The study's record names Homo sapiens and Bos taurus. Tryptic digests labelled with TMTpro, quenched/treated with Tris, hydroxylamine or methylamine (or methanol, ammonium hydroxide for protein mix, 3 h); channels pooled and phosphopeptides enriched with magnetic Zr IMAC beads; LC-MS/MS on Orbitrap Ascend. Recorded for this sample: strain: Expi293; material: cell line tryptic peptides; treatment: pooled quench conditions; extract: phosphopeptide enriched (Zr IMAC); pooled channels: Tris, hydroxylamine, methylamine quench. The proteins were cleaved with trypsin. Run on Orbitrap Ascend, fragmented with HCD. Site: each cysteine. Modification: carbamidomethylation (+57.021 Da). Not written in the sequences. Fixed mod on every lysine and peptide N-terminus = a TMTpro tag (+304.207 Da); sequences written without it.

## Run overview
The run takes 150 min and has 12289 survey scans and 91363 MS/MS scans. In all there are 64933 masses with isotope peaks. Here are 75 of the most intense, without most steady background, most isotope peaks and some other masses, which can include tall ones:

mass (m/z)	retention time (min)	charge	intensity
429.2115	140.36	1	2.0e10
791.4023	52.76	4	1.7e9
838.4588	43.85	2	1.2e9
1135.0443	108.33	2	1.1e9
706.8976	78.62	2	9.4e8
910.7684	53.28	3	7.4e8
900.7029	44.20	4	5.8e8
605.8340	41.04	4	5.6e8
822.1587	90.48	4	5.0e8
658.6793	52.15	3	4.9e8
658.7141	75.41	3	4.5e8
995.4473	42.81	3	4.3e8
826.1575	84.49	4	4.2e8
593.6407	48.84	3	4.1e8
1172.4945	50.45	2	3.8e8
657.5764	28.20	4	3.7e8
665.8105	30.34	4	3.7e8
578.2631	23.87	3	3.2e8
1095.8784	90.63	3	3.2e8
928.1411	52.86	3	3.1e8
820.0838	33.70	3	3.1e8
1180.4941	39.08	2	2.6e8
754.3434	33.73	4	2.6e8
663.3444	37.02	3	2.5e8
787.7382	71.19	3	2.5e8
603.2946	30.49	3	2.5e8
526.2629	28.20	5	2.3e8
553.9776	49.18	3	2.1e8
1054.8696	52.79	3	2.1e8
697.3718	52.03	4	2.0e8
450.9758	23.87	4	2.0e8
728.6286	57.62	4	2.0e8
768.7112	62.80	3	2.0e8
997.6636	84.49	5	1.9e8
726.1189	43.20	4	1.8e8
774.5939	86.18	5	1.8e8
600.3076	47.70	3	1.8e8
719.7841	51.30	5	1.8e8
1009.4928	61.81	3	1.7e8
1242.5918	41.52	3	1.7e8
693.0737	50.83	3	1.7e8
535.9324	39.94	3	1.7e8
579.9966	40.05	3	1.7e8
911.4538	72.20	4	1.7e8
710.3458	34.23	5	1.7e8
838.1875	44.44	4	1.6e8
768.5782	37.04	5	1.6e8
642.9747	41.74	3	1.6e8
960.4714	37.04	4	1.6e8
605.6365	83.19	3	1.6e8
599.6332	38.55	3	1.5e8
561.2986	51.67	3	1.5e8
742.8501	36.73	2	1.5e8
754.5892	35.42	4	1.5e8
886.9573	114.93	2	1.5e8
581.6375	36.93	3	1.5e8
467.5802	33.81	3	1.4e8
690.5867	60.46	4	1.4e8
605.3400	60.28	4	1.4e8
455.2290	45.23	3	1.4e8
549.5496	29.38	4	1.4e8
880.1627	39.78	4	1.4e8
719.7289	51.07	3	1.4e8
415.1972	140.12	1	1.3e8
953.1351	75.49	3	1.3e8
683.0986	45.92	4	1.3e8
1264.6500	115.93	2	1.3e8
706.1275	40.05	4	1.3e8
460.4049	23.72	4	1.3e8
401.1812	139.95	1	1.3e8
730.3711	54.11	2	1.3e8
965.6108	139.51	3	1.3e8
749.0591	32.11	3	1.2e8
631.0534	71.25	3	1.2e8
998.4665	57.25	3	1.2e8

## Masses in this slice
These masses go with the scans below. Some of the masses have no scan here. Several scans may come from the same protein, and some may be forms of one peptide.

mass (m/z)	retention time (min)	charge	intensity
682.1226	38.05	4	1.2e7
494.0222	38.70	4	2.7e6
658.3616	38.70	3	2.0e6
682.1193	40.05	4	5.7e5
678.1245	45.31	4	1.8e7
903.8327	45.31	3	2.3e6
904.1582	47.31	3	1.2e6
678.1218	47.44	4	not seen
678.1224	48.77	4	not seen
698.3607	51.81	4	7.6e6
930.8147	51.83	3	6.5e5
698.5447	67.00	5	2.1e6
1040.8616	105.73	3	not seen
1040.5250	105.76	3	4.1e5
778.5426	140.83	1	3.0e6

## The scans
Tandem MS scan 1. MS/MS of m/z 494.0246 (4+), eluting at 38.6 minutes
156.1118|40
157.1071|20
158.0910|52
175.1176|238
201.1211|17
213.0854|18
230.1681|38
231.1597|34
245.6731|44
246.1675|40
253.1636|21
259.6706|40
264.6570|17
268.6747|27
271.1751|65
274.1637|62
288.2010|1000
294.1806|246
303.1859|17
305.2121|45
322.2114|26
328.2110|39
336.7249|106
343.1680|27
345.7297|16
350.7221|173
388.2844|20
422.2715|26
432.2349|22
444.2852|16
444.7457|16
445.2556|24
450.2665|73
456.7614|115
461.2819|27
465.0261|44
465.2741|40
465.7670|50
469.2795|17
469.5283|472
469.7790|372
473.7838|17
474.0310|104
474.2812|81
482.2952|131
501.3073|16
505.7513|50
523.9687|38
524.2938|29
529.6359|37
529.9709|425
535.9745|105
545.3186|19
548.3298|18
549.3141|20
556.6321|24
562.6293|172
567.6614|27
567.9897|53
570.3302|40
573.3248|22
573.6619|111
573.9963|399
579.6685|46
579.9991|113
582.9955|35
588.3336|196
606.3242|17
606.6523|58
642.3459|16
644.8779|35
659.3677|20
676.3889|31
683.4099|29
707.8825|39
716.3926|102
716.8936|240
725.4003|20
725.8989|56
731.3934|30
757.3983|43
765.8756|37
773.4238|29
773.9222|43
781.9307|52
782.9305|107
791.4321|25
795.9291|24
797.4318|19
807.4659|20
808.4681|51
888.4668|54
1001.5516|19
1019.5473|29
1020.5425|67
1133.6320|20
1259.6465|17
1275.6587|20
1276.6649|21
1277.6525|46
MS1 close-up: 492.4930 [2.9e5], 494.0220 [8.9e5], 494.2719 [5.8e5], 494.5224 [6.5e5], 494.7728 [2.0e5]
Hits:
#1 RGS[Phospho]LPDQKDLR | 99%
What each peak is:
288.2010 y2
469.5283 prec-98^4
469.7790 prec-98^4+i
294.1806 b3-98^2
175.1176 y1
588.3336 y7^2
350.7221 b4-98^2
562.6293 b9^3
482.2952 y5^2
456.7614 b6-98^2
271.1751 y2-17
888.4668 int(PDQKD)
158.0910 y1-17
505.7513 b6^2
305.2121 tag ion
259.6706 b2^2
644.8779 y8^2
231.1597 b1^2
676.3889 int(DQK)
343.1680 b3^2
157.1071 y1-18
1001.5516 int(PDQKDL)
548.3298 int(KD)
213.0854 int(PD)
473.7838 y5-17^2
501.3073 b2-17

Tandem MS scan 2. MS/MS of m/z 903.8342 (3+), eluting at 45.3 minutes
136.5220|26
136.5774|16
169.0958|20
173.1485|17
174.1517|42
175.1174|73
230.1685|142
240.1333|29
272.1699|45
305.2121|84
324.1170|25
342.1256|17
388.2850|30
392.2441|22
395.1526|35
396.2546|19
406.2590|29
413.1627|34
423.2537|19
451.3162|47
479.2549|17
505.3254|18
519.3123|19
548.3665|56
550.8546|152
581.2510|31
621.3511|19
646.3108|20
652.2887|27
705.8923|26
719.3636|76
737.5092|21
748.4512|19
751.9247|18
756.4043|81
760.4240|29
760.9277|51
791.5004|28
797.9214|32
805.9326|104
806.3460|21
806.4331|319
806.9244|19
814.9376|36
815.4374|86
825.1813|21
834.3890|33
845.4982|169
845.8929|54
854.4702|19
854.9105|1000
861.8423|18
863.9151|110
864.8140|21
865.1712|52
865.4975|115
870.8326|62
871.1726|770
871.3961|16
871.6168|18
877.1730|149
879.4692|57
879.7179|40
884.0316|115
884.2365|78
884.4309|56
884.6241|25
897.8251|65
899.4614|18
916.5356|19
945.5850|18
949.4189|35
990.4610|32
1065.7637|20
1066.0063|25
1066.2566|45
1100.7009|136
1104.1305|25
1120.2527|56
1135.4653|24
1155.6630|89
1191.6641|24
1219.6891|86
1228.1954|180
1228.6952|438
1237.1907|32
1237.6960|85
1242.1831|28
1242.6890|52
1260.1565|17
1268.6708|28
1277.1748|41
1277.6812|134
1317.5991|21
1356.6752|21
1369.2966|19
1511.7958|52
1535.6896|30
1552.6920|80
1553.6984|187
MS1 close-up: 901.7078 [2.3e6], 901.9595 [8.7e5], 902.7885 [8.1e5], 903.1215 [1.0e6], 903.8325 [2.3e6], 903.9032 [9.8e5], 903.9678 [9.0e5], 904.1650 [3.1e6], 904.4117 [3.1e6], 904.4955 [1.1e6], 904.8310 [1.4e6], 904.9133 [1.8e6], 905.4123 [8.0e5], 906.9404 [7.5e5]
Hits:
#1 TNTMNGSKS[Phospho]PVISRPK | 85%
What each peak is:
871.1726 prec-98^3
550.8546 y7^2
1100.7009 y7
305.2121 tag ion
756.4043 b9-98^2
897.8251 prec-18^3
548.3665 y2
1511.7958 b9-98
451.3162 y1
406.2590 b1
791.5004 y4
396.2546 y4^2
854.4702 b11-98^2
621.3511 b3

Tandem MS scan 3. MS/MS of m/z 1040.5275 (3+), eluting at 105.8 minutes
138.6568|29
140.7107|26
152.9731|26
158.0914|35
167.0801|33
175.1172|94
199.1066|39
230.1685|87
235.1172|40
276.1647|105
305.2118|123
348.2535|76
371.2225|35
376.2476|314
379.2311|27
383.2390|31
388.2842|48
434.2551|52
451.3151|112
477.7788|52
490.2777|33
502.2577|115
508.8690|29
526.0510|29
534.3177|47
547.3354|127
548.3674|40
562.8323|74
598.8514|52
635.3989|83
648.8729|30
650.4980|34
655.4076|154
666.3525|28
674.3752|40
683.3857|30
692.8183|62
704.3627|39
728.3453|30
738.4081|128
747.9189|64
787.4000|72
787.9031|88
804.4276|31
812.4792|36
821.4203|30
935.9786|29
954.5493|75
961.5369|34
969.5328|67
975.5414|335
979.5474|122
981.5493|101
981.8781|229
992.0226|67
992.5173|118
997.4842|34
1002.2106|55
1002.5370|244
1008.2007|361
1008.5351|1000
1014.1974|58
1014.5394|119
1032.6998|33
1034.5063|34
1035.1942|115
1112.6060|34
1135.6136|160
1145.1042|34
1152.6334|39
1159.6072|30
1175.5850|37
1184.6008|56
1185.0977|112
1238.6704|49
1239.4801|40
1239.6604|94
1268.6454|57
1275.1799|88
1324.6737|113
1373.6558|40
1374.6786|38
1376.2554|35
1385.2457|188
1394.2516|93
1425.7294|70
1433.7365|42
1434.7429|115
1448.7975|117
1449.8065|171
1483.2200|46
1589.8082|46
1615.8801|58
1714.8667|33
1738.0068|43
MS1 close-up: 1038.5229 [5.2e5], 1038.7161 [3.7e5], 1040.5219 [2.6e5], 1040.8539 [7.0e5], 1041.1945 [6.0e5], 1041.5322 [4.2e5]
Hits:
#1 APLS[Phospho]PSLNSRPS[Phospho]PISATPPALVPETR | 75%
#2 APLSPS[Phospho]LNSRPS[Phospho]PISATPPALVPETR | 5%
Same sequence; the site is what is uncertain.
What each peak is (best match):
376.2476 b1
1449.8065 y14+i
655.4076 b4-98
305.2118 tag ion
979.5474 y9
1448.7975 y14
502.2577 y4
276.1647 y2
175.1172 y1
787.9031 b12-98^2+i
348.2535 a1
787.4000 b12-98^2
1238.6704 y12
704.3627 b10^2
1175.5850 y22-17^2
158.0914 y1-17
961.5369 y9-18
490.2777 y9^2
935.9786 b15-98^2

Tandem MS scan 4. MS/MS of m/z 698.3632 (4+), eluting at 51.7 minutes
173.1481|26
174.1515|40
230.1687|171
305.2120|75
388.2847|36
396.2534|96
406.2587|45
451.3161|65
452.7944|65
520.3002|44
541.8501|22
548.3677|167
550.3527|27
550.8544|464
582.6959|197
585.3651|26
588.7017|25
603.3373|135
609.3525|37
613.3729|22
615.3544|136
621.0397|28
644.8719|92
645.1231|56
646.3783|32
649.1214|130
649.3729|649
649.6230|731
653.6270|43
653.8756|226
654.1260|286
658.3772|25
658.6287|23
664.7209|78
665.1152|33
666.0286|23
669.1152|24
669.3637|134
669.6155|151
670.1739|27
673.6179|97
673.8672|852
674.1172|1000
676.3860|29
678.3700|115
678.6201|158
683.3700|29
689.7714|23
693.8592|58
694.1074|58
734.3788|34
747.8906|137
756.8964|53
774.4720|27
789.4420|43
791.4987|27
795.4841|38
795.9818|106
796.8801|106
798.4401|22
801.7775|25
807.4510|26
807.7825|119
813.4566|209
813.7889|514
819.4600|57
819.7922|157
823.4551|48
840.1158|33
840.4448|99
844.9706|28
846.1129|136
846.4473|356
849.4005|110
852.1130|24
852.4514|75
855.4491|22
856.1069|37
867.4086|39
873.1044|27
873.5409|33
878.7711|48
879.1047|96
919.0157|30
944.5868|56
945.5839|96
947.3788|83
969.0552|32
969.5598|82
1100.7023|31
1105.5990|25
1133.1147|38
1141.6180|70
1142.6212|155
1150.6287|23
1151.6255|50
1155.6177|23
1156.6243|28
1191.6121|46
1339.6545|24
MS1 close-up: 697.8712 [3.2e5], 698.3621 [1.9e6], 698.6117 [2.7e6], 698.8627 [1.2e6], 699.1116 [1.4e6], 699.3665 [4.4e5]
Against scan 2, this peptide measures about 80.94 Da heavier. The peaks in common include scan 2's b1, y1, y2, y4, y4^2, y7 and y7^2.
Hits:
#1 TNT[Phospho]MN[Deamidated]GS[Phospho]KSPVISRPK | 80%
#2 TNT[Phospho]MNGSKS[Phospho]PVISRPK via the M+1 peak | 5%
What each peak is (best match):
674.1172 prec-98^4+i
673.8672 prec-98^4
550.8544 y7^2
548.3677 y2
615.3544 y11^3
603.3373 b3-98
849.4005 b5-98
796.8801 b9-98^2
396.2534 y4^2
947.3788 b5
305.2120 tag ion
452.7944 y5^2
451.3161 y1
694.1074 prec-17^4
693.8592 prec-18^4
406.2587 b1
520.3002 b2
734.3788 b4-98
873.5409 y11-98^2
1100.7023 y7
791.4987 y4
774.4720 y4-17
585.3651 y8-18^2
541.8501 y7-18^2

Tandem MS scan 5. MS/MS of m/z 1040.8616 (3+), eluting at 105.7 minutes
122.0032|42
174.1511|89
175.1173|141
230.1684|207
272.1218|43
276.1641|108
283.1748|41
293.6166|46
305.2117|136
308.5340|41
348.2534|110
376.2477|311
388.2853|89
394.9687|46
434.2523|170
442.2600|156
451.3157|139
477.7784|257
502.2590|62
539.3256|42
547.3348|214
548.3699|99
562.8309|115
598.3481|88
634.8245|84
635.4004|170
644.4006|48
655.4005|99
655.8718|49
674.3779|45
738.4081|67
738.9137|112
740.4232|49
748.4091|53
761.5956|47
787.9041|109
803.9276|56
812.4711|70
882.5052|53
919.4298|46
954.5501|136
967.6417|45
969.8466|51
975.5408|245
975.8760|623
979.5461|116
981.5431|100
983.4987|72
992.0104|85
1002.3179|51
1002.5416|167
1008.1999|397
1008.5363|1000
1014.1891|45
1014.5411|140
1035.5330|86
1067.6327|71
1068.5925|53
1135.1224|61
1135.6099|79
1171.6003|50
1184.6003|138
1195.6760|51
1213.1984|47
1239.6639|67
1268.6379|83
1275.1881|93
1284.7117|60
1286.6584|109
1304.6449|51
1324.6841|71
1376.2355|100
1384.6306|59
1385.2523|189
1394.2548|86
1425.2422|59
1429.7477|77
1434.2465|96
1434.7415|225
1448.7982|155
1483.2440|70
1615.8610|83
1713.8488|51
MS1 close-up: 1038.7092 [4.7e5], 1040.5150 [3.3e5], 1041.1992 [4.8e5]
Hits:
#1 APLS[Phospho]PSLNSRPS[Phospho]PISATPPALVPETR via the M+1 peak | 30%
#2 APLS[Phospho]PSLNS[Phospho]RPSPISATPPALVPETR via the M+1 peak | 25%
#3 APLS[Phospho]PS[Phospho]LNSRPSPISATPPALVPETR via the M+1 peak | 25%
#4 APLS[Phospho]PSLN[Deamidated]S[Phospho]RPSPISATPPALVPETR | 10%
What each peak is (best match):
376.2477 b1
1448.7982 y14
175.1173 y1
305.2117 tag ion
979.5461 y9
348.2534 a1
276.1641 y2
655.4005 b4-98
502.2590 y4
882.5052 y8

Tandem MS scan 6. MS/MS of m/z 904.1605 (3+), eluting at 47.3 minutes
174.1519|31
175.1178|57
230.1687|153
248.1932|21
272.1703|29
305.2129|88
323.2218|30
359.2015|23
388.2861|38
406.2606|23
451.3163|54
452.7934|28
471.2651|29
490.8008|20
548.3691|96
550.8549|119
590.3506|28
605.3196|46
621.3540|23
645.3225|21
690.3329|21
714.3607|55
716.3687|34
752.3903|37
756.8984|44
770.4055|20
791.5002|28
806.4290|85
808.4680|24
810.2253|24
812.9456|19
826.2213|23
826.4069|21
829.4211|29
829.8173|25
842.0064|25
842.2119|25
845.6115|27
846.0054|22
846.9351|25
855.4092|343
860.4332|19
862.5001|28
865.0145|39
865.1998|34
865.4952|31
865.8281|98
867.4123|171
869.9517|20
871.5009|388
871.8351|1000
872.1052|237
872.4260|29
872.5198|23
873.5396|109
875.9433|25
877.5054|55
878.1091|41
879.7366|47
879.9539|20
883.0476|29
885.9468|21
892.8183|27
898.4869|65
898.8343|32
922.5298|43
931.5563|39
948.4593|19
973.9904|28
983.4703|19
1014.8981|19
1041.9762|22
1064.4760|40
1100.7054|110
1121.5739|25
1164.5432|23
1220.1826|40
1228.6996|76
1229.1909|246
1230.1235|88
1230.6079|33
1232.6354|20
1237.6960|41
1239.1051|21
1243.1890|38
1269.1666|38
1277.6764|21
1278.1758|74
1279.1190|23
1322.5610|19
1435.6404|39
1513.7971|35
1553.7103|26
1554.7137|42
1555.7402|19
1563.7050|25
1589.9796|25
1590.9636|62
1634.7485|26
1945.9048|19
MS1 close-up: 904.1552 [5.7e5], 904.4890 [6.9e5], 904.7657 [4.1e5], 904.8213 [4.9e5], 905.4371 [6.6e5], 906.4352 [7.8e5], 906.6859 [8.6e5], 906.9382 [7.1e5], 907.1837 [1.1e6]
Relative to scan 2, the neutral mass is about 0.98 Da heavier. The peaks in common include that scan's b1, b3, y1, y2, y4, y7 and y7^2.
Hits:
#1 TNTMN[Deamidated]GS[Phospho]KSPVISRPK | 90%
What each peak is:
871.8351 prec-98^3+i
871.5009 prec-98^3
867.4123 b5
550.8549 y7^2
1100.7054 y7
873.5396 y11-98^2
548.3691 y2
305.2129 tag ion
898.4869 prec-17^3
451.3163 y1
756.8984 b9-98^2
922.5298 y11^2
752.3903 b4
452.7934 y5^2
791.5002 y4
1121.5739 b15-18^2
621.3540 b3
406.2606 b1

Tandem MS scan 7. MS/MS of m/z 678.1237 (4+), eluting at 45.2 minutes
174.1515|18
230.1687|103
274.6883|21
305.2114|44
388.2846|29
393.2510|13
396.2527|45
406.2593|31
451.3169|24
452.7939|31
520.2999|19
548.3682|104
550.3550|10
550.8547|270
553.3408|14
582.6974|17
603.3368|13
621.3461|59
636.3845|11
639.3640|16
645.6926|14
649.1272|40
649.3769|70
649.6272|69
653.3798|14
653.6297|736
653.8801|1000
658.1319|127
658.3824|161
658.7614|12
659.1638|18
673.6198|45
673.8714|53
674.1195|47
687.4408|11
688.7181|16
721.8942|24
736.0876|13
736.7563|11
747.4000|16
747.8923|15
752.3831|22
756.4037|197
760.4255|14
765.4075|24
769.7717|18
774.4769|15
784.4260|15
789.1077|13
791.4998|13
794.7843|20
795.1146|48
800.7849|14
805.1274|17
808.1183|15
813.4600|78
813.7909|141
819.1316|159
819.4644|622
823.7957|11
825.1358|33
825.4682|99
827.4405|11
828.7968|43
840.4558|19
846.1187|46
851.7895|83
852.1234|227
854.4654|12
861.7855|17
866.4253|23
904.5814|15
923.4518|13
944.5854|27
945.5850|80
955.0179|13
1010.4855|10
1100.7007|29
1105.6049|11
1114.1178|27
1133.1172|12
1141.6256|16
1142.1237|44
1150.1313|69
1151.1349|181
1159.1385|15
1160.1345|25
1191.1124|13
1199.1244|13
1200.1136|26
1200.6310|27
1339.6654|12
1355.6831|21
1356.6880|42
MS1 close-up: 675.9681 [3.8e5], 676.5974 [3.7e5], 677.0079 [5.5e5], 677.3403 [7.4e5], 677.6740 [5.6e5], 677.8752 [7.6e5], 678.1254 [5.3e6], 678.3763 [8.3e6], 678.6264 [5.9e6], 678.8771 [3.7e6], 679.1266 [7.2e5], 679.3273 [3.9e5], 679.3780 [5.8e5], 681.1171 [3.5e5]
Same neutral mass as scan 2, in a different charge state and at about the same time. The peaks in common include scan 2's b1, b3, y1, y2, y4, y4^2, y7 and y7^2.
Hits:
#1 TNTMNGSKS[Phospho]PVISRPK | 99%
What each peak is:
653.8801 prec-98^4+i
653.6297 prec-98^4
550.8547 y7^2
756.4037 b9-98^2
548.3682 y2
621.3461 b3
673.8714 prec-17^4
674.1195 prec-17^4+i
396.2527 y4^2
673.6198 prec-18^4
305.2114 tag ion
406.2593 b1
452.7939 y5^2
1100.7007 y7
721.8942 b8^2
451.3169 y1
866.4253 b5
752.3831 b4
274.6883 y2^2
520.2999 b2
904.5814 y5
774.4769 y4-17
553.3408 int(PVISR)
603.3368 b3-18
923.4518 b6
791.4998 y4
854.4654 b11-98^2
687.4408 y3-17
1010.4855 b7

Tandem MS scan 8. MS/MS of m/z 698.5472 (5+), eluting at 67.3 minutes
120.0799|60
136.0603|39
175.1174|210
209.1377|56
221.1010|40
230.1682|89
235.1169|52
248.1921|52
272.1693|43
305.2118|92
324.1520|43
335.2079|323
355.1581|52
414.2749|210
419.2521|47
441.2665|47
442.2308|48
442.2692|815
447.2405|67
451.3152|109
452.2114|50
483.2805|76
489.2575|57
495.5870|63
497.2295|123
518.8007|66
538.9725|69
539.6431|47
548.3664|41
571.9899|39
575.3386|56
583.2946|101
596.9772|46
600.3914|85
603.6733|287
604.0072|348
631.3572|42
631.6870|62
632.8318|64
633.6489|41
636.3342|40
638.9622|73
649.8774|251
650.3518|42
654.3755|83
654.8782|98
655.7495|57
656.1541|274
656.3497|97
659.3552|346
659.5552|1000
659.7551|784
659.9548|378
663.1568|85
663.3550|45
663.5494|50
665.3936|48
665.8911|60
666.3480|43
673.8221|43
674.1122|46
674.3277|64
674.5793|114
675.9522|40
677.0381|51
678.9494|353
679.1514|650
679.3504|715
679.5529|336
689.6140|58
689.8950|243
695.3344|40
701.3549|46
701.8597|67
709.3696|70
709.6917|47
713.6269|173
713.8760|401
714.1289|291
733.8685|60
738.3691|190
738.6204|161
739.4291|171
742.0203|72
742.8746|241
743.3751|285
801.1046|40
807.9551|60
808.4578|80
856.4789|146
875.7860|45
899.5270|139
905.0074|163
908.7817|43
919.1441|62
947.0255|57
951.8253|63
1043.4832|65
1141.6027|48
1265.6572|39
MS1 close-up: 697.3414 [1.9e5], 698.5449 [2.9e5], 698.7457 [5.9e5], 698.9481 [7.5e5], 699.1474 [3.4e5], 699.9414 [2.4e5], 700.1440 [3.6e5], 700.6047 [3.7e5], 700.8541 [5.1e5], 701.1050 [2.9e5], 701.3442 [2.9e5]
Hits:
#1 HPPEQTNGVHT[Phospho]PPHVASALAGAVS[Phospho]PGALRR | 98%
What each peak is:
442.2692 b1
679.3504 prec-98^5+2i
679.1514 prec-98^5+i
678.9494 prec-98^5
679.5529 prec-98^5+3i
335.2079 y6^2
743.3751 b11-98^2+i
689.8950 y15-98^2
742.8746 b11-98^2
414.2749 a1
175.1174 y1
739.4291 y16-98^2
905.0074 y19-98^2
856.4789 y18-98^2
583.2946 b8^2
654.8782 y14-98^2+i
305.2118 tag ion
654.3755 y14-98^2
808.4578 y17-98^2+i
483.2805 y10-98^2
447.2405 b5^2
701.8597 b10^2+i
518.8007 y11-98^2
632.8318 b9^2
807.9551 y17-98^2
575.3386 y12-98^2
355.1581 int(PEQ)
452.2114 int(PPEQ)
419.2521 y8-98^2
701.3549 b10^2
324.1520 int(PPE)
636.3342 y19^3
695.3344 b16^3

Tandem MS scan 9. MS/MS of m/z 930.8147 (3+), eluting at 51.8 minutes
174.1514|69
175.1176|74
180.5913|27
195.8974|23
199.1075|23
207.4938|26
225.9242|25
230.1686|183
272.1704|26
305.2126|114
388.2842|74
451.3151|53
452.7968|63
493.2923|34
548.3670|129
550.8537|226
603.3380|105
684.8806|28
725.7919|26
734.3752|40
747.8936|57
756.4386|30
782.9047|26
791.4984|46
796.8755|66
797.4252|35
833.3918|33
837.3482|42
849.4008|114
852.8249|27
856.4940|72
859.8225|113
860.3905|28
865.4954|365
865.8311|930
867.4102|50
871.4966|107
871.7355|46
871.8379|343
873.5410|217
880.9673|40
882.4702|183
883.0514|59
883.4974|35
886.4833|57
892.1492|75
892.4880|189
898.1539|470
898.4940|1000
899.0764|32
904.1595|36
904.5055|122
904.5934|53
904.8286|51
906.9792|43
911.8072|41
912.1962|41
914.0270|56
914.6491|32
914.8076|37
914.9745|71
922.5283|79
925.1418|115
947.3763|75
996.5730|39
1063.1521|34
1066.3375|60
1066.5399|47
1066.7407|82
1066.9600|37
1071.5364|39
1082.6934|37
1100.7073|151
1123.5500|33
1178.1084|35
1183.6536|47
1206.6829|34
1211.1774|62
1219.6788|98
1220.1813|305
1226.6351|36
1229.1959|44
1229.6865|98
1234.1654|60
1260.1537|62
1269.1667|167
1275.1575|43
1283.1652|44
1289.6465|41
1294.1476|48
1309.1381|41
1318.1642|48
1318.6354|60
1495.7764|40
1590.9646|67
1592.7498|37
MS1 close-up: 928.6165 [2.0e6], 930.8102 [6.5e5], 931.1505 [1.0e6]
Against scan 6, this peptide measures about 79.96 Da heavier. Recurring here: that scan's y1, y2, y4, y5^2, y7, y7^2 and y11^2. Shifted by that mass: scan 6's b5 to 947.3763.
Hits:
#1 T[Phospho]NTMN[Deamidated]GS[Phospho]KSPVISRPK | 90%
What each peak is:
898.4940 prec-98^3+i
898.1539 prec-98^3
550.8537 y7^2
873.5410 y11-98^2
1100.7073 y7
548.3670 y2
925.1418 prec-17^3
305.2126 tag ion
849.4008 b5-98
603.3380 b3-98
922.5283 y11^2
947.3763 b5
796.8755 b9-98^2
452.7968 y5^2
451.3151 y1
791.4984 y4
837.3482 b9-17^2
734.3752 b4-98
996.5730 y13-98^2
1592.7498 b9-98
1082.6934 y7-18

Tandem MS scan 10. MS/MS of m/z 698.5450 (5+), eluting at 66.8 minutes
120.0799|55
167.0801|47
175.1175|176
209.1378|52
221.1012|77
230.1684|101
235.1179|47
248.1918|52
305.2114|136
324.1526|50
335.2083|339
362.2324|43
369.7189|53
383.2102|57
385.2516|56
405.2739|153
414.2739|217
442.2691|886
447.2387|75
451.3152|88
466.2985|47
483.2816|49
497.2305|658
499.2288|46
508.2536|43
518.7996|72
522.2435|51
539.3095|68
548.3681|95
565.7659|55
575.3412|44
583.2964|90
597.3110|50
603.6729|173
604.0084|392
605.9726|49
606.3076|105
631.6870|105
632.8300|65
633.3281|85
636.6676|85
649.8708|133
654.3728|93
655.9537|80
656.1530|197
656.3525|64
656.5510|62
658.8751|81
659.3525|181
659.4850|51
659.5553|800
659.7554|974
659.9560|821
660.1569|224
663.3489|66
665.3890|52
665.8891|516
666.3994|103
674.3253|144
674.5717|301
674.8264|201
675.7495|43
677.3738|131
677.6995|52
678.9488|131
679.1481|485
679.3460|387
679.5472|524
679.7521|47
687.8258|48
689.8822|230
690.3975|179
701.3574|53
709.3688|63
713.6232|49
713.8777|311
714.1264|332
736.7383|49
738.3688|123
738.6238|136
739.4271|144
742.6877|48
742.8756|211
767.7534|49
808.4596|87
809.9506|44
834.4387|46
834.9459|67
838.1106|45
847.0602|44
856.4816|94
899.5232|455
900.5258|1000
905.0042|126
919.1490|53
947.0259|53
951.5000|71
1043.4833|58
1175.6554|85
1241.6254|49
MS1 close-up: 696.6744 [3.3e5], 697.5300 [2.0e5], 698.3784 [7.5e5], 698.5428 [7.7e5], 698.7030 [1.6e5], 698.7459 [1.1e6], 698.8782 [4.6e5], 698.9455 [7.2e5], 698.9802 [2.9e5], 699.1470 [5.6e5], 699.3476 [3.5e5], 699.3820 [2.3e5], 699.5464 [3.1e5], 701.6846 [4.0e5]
Same precursor as scan 8. The peaks in common include scan 8's b1, b5^2, b8^2, b9^2, b10^2, y1 and y6^2.
Hits:
#1 HPPEQTNGVHT[Phospho]PPHVASALAGAVS[Phospho]PGALRR | 98%
What each peak is:
442.2691 b1
679.5472 prec-98^5+3i
679.1481 prec-98^5+i
679.3460 prec-98^5+2i
335.2083 y6^2
414.2739 a1
742.8756 b11-98^2
175.1175 y1
739.4271 y16-98^2
305.2114 tag ion
678.9488 prec-98^5
905.0042 y19-98^2
856.4816 y18-98^2
654.3728 y14-98^2
583.2964 b8^2
633.3281 b9^2+i
447.2387 b5^2
518.7996 y11-98^2
632.8300 b9^2
383.2102 b4^2
701.3574 b10^2
369.7189 y7-98^2
483.2816 y10-98^2
575.3412 y12-98^2

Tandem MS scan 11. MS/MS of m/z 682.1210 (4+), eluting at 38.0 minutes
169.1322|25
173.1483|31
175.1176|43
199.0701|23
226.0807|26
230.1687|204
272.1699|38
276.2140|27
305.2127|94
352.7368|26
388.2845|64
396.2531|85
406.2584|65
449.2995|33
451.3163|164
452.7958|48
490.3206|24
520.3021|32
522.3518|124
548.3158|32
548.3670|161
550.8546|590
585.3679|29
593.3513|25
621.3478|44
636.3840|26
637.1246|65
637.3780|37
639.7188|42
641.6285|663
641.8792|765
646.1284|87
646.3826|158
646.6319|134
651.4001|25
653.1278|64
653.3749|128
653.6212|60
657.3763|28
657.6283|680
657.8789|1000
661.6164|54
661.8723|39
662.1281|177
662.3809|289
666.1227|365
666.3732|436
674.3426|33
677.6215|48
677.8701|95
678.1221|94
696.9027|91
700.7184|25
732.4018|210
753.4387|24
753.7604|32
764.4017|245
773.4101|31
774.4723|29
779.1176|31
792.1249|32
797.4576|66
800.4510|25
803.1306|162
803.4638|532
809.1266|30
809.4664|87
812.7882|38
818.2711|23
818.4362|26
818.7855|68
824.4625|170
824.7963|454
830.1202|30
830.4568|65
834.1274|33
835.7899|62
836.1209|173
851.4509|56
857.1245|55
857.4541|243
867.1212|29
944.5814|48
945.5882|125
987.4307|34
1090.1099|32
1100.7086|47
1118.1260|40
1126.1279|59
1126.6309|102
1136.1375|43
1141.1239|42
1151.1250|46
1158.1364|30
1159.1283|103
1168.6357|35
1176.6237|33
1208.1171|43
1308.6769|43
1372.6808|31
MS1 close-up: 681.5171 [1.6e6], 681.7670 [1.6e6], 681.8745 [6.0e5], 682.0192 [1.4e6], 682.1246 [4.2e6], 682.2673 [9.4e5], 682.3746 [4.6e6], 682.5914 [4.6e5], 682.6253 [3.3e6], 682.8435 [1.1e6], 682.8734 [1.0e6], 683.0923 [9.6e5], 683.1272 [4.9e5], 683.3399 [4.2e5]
Against scan 2, this peptide measures about 15.97 Da heavier. The peaks in common include that scan's b1, b3, y1, y2, y4^2, y7 and y7^2.
Hits:
#1 TNTM[Oxidation]NGSKS[Phospho]PVISRPK | 98%
What each peak is:
657.8789 prec-98^4+i
657.6283 prec-98^4
550.8546 y7^2
666.3732 prec-64^4+i
666.1227 prec-64^4
764.4017 b9-98^2
451.3163 y1
548.3670 y2
653.3749 y12^3
677.8701 prec-17^4
305.2127 tag ion
678.1221 prec-17^4+i
396.2531 y4^2
406.2584 b1
677.6215 prec-18^4
452.7958 y5^2
1100.7086 y7
621.3478 b3
520.3021 b2
774.4723 y4-17
585.3679 y8-98^2
352.7368 y3^2
593.3513 a3

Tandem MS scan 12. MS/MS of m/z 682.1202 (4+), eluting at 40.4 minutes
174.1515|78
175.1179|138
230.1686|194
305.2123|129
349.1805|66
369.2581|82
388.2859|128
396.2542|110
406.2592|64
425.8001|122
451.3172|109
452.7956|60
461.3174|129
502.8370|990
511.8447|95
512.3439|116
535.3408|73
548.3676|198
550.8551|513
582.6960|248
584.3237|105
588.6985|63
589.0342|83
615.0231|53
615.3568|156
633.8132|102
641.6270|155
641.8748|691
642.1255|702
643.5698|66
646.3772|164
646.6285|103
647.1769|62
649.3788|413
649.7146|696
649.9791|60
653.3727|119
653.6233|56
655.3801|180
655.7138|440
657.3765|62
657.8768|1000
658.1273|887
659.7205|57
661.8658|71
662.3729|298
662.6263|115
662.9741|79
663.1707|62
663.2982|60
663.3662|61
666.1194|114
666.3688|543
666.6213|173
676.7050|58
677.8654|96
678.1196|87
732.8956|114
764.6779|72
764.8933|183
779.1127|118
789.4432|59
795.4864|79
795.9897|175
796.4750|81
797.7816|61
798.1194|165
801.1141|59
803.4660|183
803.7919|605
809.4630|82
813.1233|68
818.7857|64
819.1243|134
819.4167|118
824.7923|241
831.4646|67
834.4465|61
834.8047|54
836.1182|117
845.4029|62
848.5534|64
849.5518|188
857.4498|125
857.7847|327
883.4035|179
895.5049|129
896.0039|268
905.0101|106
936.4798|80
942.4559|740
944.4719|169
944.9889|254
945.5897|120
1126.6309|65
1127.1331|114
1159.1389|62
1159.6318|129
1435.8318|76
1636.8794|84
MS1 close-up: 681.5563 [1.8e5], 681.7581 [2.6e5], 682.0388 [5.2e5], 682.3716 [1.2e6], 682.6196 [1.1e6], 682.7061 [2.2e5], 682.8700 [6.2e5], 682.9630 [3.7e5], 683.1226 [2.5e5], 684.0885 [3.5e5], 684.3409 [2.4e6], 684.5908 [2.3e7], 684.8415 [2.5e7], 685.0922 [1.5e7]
Hits:
#1 TNTM[Oxidation]NGSKS[Phospho]PVISRPK | 45%
#2 TNT[Phospho]M[Oxidation]NGSKSPVISRPK | 30%
#3 TNTM[Oxidation]NGS[Phospho]KSPVISRPK | 10%
Same sequence; the site is what is uncertain.
What each peak is (best match):
550.8551 y7^2
548.3676 y2
615.3568 y11^3
305.2123 tag ion
653.3727 y12^3
666.1194 prec-64^4
396.2542 y4^2
451.3172 y1
677.8654 prec-17^4
678.1196 prec-17^4+i
406.2592 b1
452.7956 y5^2

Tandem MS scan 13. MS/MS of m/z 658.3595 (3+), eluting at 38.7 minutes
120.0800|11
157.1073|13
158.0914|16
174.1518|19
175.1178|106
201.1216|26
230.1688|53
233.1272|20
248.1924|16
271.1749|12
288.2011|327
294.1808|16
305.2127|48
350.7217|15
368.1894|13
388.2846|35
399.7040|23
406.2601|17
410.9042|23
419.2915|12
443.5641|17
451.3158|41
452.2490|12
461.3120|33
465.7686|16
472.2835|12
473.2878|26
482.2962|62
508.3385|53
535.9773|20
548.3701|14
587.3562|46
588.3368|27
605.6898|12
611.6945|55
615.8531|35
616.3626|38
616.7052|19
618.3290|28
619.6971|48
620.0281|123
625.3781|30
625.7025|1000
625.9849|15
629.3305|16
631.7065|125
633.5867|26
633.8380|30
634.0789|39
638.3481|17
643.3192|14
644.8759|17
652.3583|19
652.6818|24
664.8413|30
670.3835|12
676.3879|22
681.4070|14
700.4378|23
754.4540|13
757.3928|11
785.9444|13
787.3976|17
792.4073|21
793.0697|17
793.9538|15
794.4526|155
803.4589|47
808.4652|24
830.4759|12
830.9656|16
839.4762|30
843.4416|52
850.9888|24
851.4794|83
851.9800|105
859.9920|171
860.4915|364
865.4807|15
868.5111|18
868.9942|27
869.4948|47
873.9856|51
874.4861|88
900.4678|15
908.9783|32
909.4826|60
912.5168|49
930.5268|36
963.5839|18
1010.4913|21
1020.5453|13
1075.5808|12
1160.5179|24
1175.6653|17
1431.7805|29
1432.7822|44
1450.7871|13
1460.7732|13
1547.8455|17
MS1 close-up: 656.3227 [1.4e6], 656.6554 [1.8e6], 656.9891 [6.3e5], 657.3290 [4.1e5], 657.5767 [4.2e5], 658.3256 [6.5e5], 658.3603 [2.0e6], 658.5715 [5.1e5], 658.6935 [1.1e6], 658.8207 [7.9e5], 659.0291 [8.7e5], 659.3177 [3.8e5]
Same neutral mass as scan 1, at another charge and at about the same time. Recurring here: that scan's y1, y2, y5^2, y7^2 and y8^2.
Hits:
#1 RGS[Phospho]LPDQKDLR | 99%
What each peak is:
625.7025 prec-98^3
288.2011 y2
794.4526 b9-98^2
175.1178 y1
482.2962 y5^2
843.4416 b9^2
912.5168 b6-98
305.2127 tag ion
587.3562 b3-98
461.3120 b1
588.3368 y7^2
473.2878 y5-18^2
652.6818 prec-17^3
850.9888 b10-98^2
700.4378 b4-98
676.3879 int(DQK)
1010.4913 b6
652.3583 prec-18^3
963.5839 y5
1175.6653 y7
644.8759 y8^2
294.1808 b3-98^2
158.0914 y1-17
350.7217 b4-98^2
157.1073 y1-18
271.1749 y2-17

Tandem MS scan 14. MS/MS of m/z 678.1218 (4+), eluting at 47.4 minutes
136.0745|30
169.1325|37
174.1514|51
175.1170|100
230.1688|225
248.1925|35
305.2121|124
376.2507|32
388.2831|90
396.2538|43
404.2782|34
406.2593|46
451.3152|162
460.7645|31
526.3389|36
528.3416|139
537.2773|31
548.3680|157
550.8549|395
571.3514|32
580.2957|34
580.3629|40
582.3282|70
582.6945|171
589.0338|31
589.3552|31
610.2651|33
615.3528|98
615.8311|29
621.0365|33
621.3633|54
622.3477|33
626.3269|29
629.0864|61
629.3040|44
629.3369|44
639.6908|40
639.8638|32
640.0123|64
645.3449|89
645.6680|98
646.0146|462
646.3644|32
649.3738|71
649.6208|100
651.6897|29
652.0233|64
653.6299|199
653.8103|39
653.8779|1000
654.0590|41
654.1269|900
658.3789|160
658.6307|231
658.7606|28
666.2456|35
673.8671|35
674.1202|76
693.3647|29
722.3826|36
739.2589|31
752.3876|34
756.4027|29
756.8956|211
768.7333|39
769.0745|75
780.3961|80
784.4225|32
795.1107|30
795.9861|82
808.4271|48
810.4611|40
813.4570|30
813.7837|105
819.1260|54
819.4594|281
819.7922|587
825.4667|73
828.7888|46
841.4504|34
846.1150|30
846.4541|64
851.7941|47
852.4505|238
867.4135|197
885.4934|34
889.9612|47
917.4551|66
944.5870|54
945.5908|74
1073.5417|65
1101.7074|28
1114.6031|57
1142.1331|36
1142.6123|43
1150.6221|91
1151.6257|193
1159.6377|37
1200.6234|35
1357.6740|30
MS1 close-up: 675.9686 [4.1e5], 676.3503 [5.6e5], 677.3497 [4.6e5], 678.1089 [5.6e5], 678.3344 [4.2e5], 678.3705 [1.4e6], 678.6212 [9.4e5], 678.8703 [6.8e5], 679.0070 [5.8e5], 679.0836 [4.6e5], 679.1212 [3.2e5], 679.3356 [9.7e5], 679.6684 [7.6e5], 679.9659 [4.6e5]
The same precursor as scan 7, but 2 min later. Shared peaks include scan 7's b1, b4, y1, y2, y4^2 and y7^2.
Hits:
#1 TNTMNGSKS[Phospho]PVISRPK | 75%
#2 TNTMNGS[Phospho]KSPVISRPK | 10%
Same sequence; the site is what is uncertain.
What each peak is (best match):
550.8549 y7^2
653.6299 prec-98^4
451.3152 y1
548.3680 y2
305.2121 tag ion
615.3528 y11^3
674.1202 prec-17^4+i
406.2593 b1
396.2538 y4^2
673.8671 prec-17^4
752.3876 b4
756.4027 b9-98^2

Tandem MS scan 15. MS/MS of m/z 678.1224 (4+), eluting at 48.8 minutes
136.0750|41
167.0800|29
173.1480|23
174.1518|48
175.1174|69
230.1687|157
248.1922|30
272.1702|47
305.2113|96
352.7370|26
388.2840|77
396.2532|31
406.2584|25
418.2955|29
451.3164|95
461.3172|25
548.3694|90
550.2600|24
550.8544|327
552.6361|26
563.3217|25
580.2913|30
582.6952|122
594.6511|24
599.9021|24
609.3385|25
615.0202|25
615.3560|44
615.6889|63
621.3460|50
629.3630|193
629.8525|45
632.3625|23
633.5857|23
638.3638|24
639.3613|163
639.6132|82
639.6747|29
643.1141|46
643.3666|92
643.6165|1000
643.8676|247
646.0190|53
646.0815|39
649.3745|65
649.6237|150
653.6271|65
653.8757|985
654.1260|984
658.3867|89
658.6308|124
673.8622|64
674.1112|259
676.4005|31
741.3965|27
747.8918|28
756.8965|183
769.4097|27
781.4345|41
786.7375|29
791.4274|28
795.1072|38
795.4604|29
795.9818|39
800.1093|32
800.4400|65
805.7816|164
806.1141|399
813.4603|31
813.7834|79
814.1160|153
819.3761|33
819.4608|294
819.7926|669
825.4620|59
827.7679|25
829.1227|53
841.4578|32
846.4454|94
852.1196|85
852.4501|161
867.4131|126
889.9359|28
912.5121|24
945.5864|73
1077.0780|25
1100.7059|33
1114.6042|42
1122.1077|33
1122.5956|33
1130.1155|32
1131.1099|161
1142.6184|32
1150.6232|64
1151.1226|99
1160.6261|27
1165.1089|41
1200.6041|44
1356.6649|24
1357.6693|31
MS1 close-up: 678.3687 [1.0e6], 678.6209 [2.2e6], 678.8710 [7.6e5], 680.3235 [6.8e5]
The same precursor as scan 7, but 4 min later. Shared peaks include scan 7's b1, b3, y1, y2, y4^2, y7 and y7^2.
Hits:
#1 TNTMNGSKS[Phospho]PVISRPK | 70%
#2 TNTMNGS[Phospho]KSPVISRPK | 20%
Same sequence; the site is what is uncertain.
What each peak is (best match):
550.8544 y7^2
305.2113 tag ion
451.3164 y1
548.3694 y2
653.6271 prec-98^4
673.8622 prec-17^4
615.6889 y11^3+i
621.3460 b3
615.3560 y11^3
1100.7059 y7
396.2532 y4^2
352.7370 y3^2
406.2584 b1

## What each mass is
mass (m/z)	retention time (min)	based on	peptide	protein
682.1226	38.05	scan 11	TNTM[Oxidation]NGSKS[Phospho]PVISRPK	ENAH
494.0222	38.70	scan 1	RGS[Phospho]LPDQKDLR	FBXO42
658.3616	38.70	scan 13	RGS[Phospho]LPDQKDLR	FBXO42
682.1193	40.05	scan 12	TNTM[Oxidation]NGSKS[Phospho]PVISRPK (site uncertain)	ENAH
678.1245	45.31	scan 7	TNTMNGSKS[Phospho]PVISRPK	ENAH
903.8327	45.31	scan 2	TNTMNGSKS[Phospho]PVISRPK	ENAH
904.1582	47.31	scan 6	TNTMN[Deamidated]GS[Phospho]KSPVISRPK	ENAH
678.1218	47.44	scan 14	TNTMNGSKS[Phospho]PVISRPK (site uncertain)	ENAH
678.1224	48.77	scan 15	TNTMNGSKS[Phospho]PVISRPK (site uncertain)	ENAH
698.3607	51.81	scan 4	TNT[Phospho]MN[Deamidated]GS[Phospho]KSPVISRPK (modification uncertain)	ENAH
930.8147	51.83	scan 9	T[Phospho]NTMN[Deamidated]GS[Phospho]KSPVISRPK	ENAH
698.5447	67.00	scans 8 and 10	HPPEQTNGVHT[Phospho]PPHVASALAGAVS[Phospho]PGALRR	FBXO42
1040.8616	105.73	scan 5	APLS[Phospho]PSLNSRPS[Phospho]PISATPPALVPETR via the M+1 peak (modification uncertain)	FBXO42
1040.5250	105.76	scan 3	APLS[Phospho]PSLNSRPS[Phospho]PISATPPALVPETR (uncertain)	FBXO42, if the peptide is right
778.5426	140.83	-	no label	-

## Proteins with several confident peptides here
- Scans 1, 5, 8, 10 and 13: 3 peptides of F-box only protein 42 (FBXO42, Q6P3S6). These scans cover residues 362-387, 486-496 and 529-558 of its 717 residues. Scan 3 may belong here too.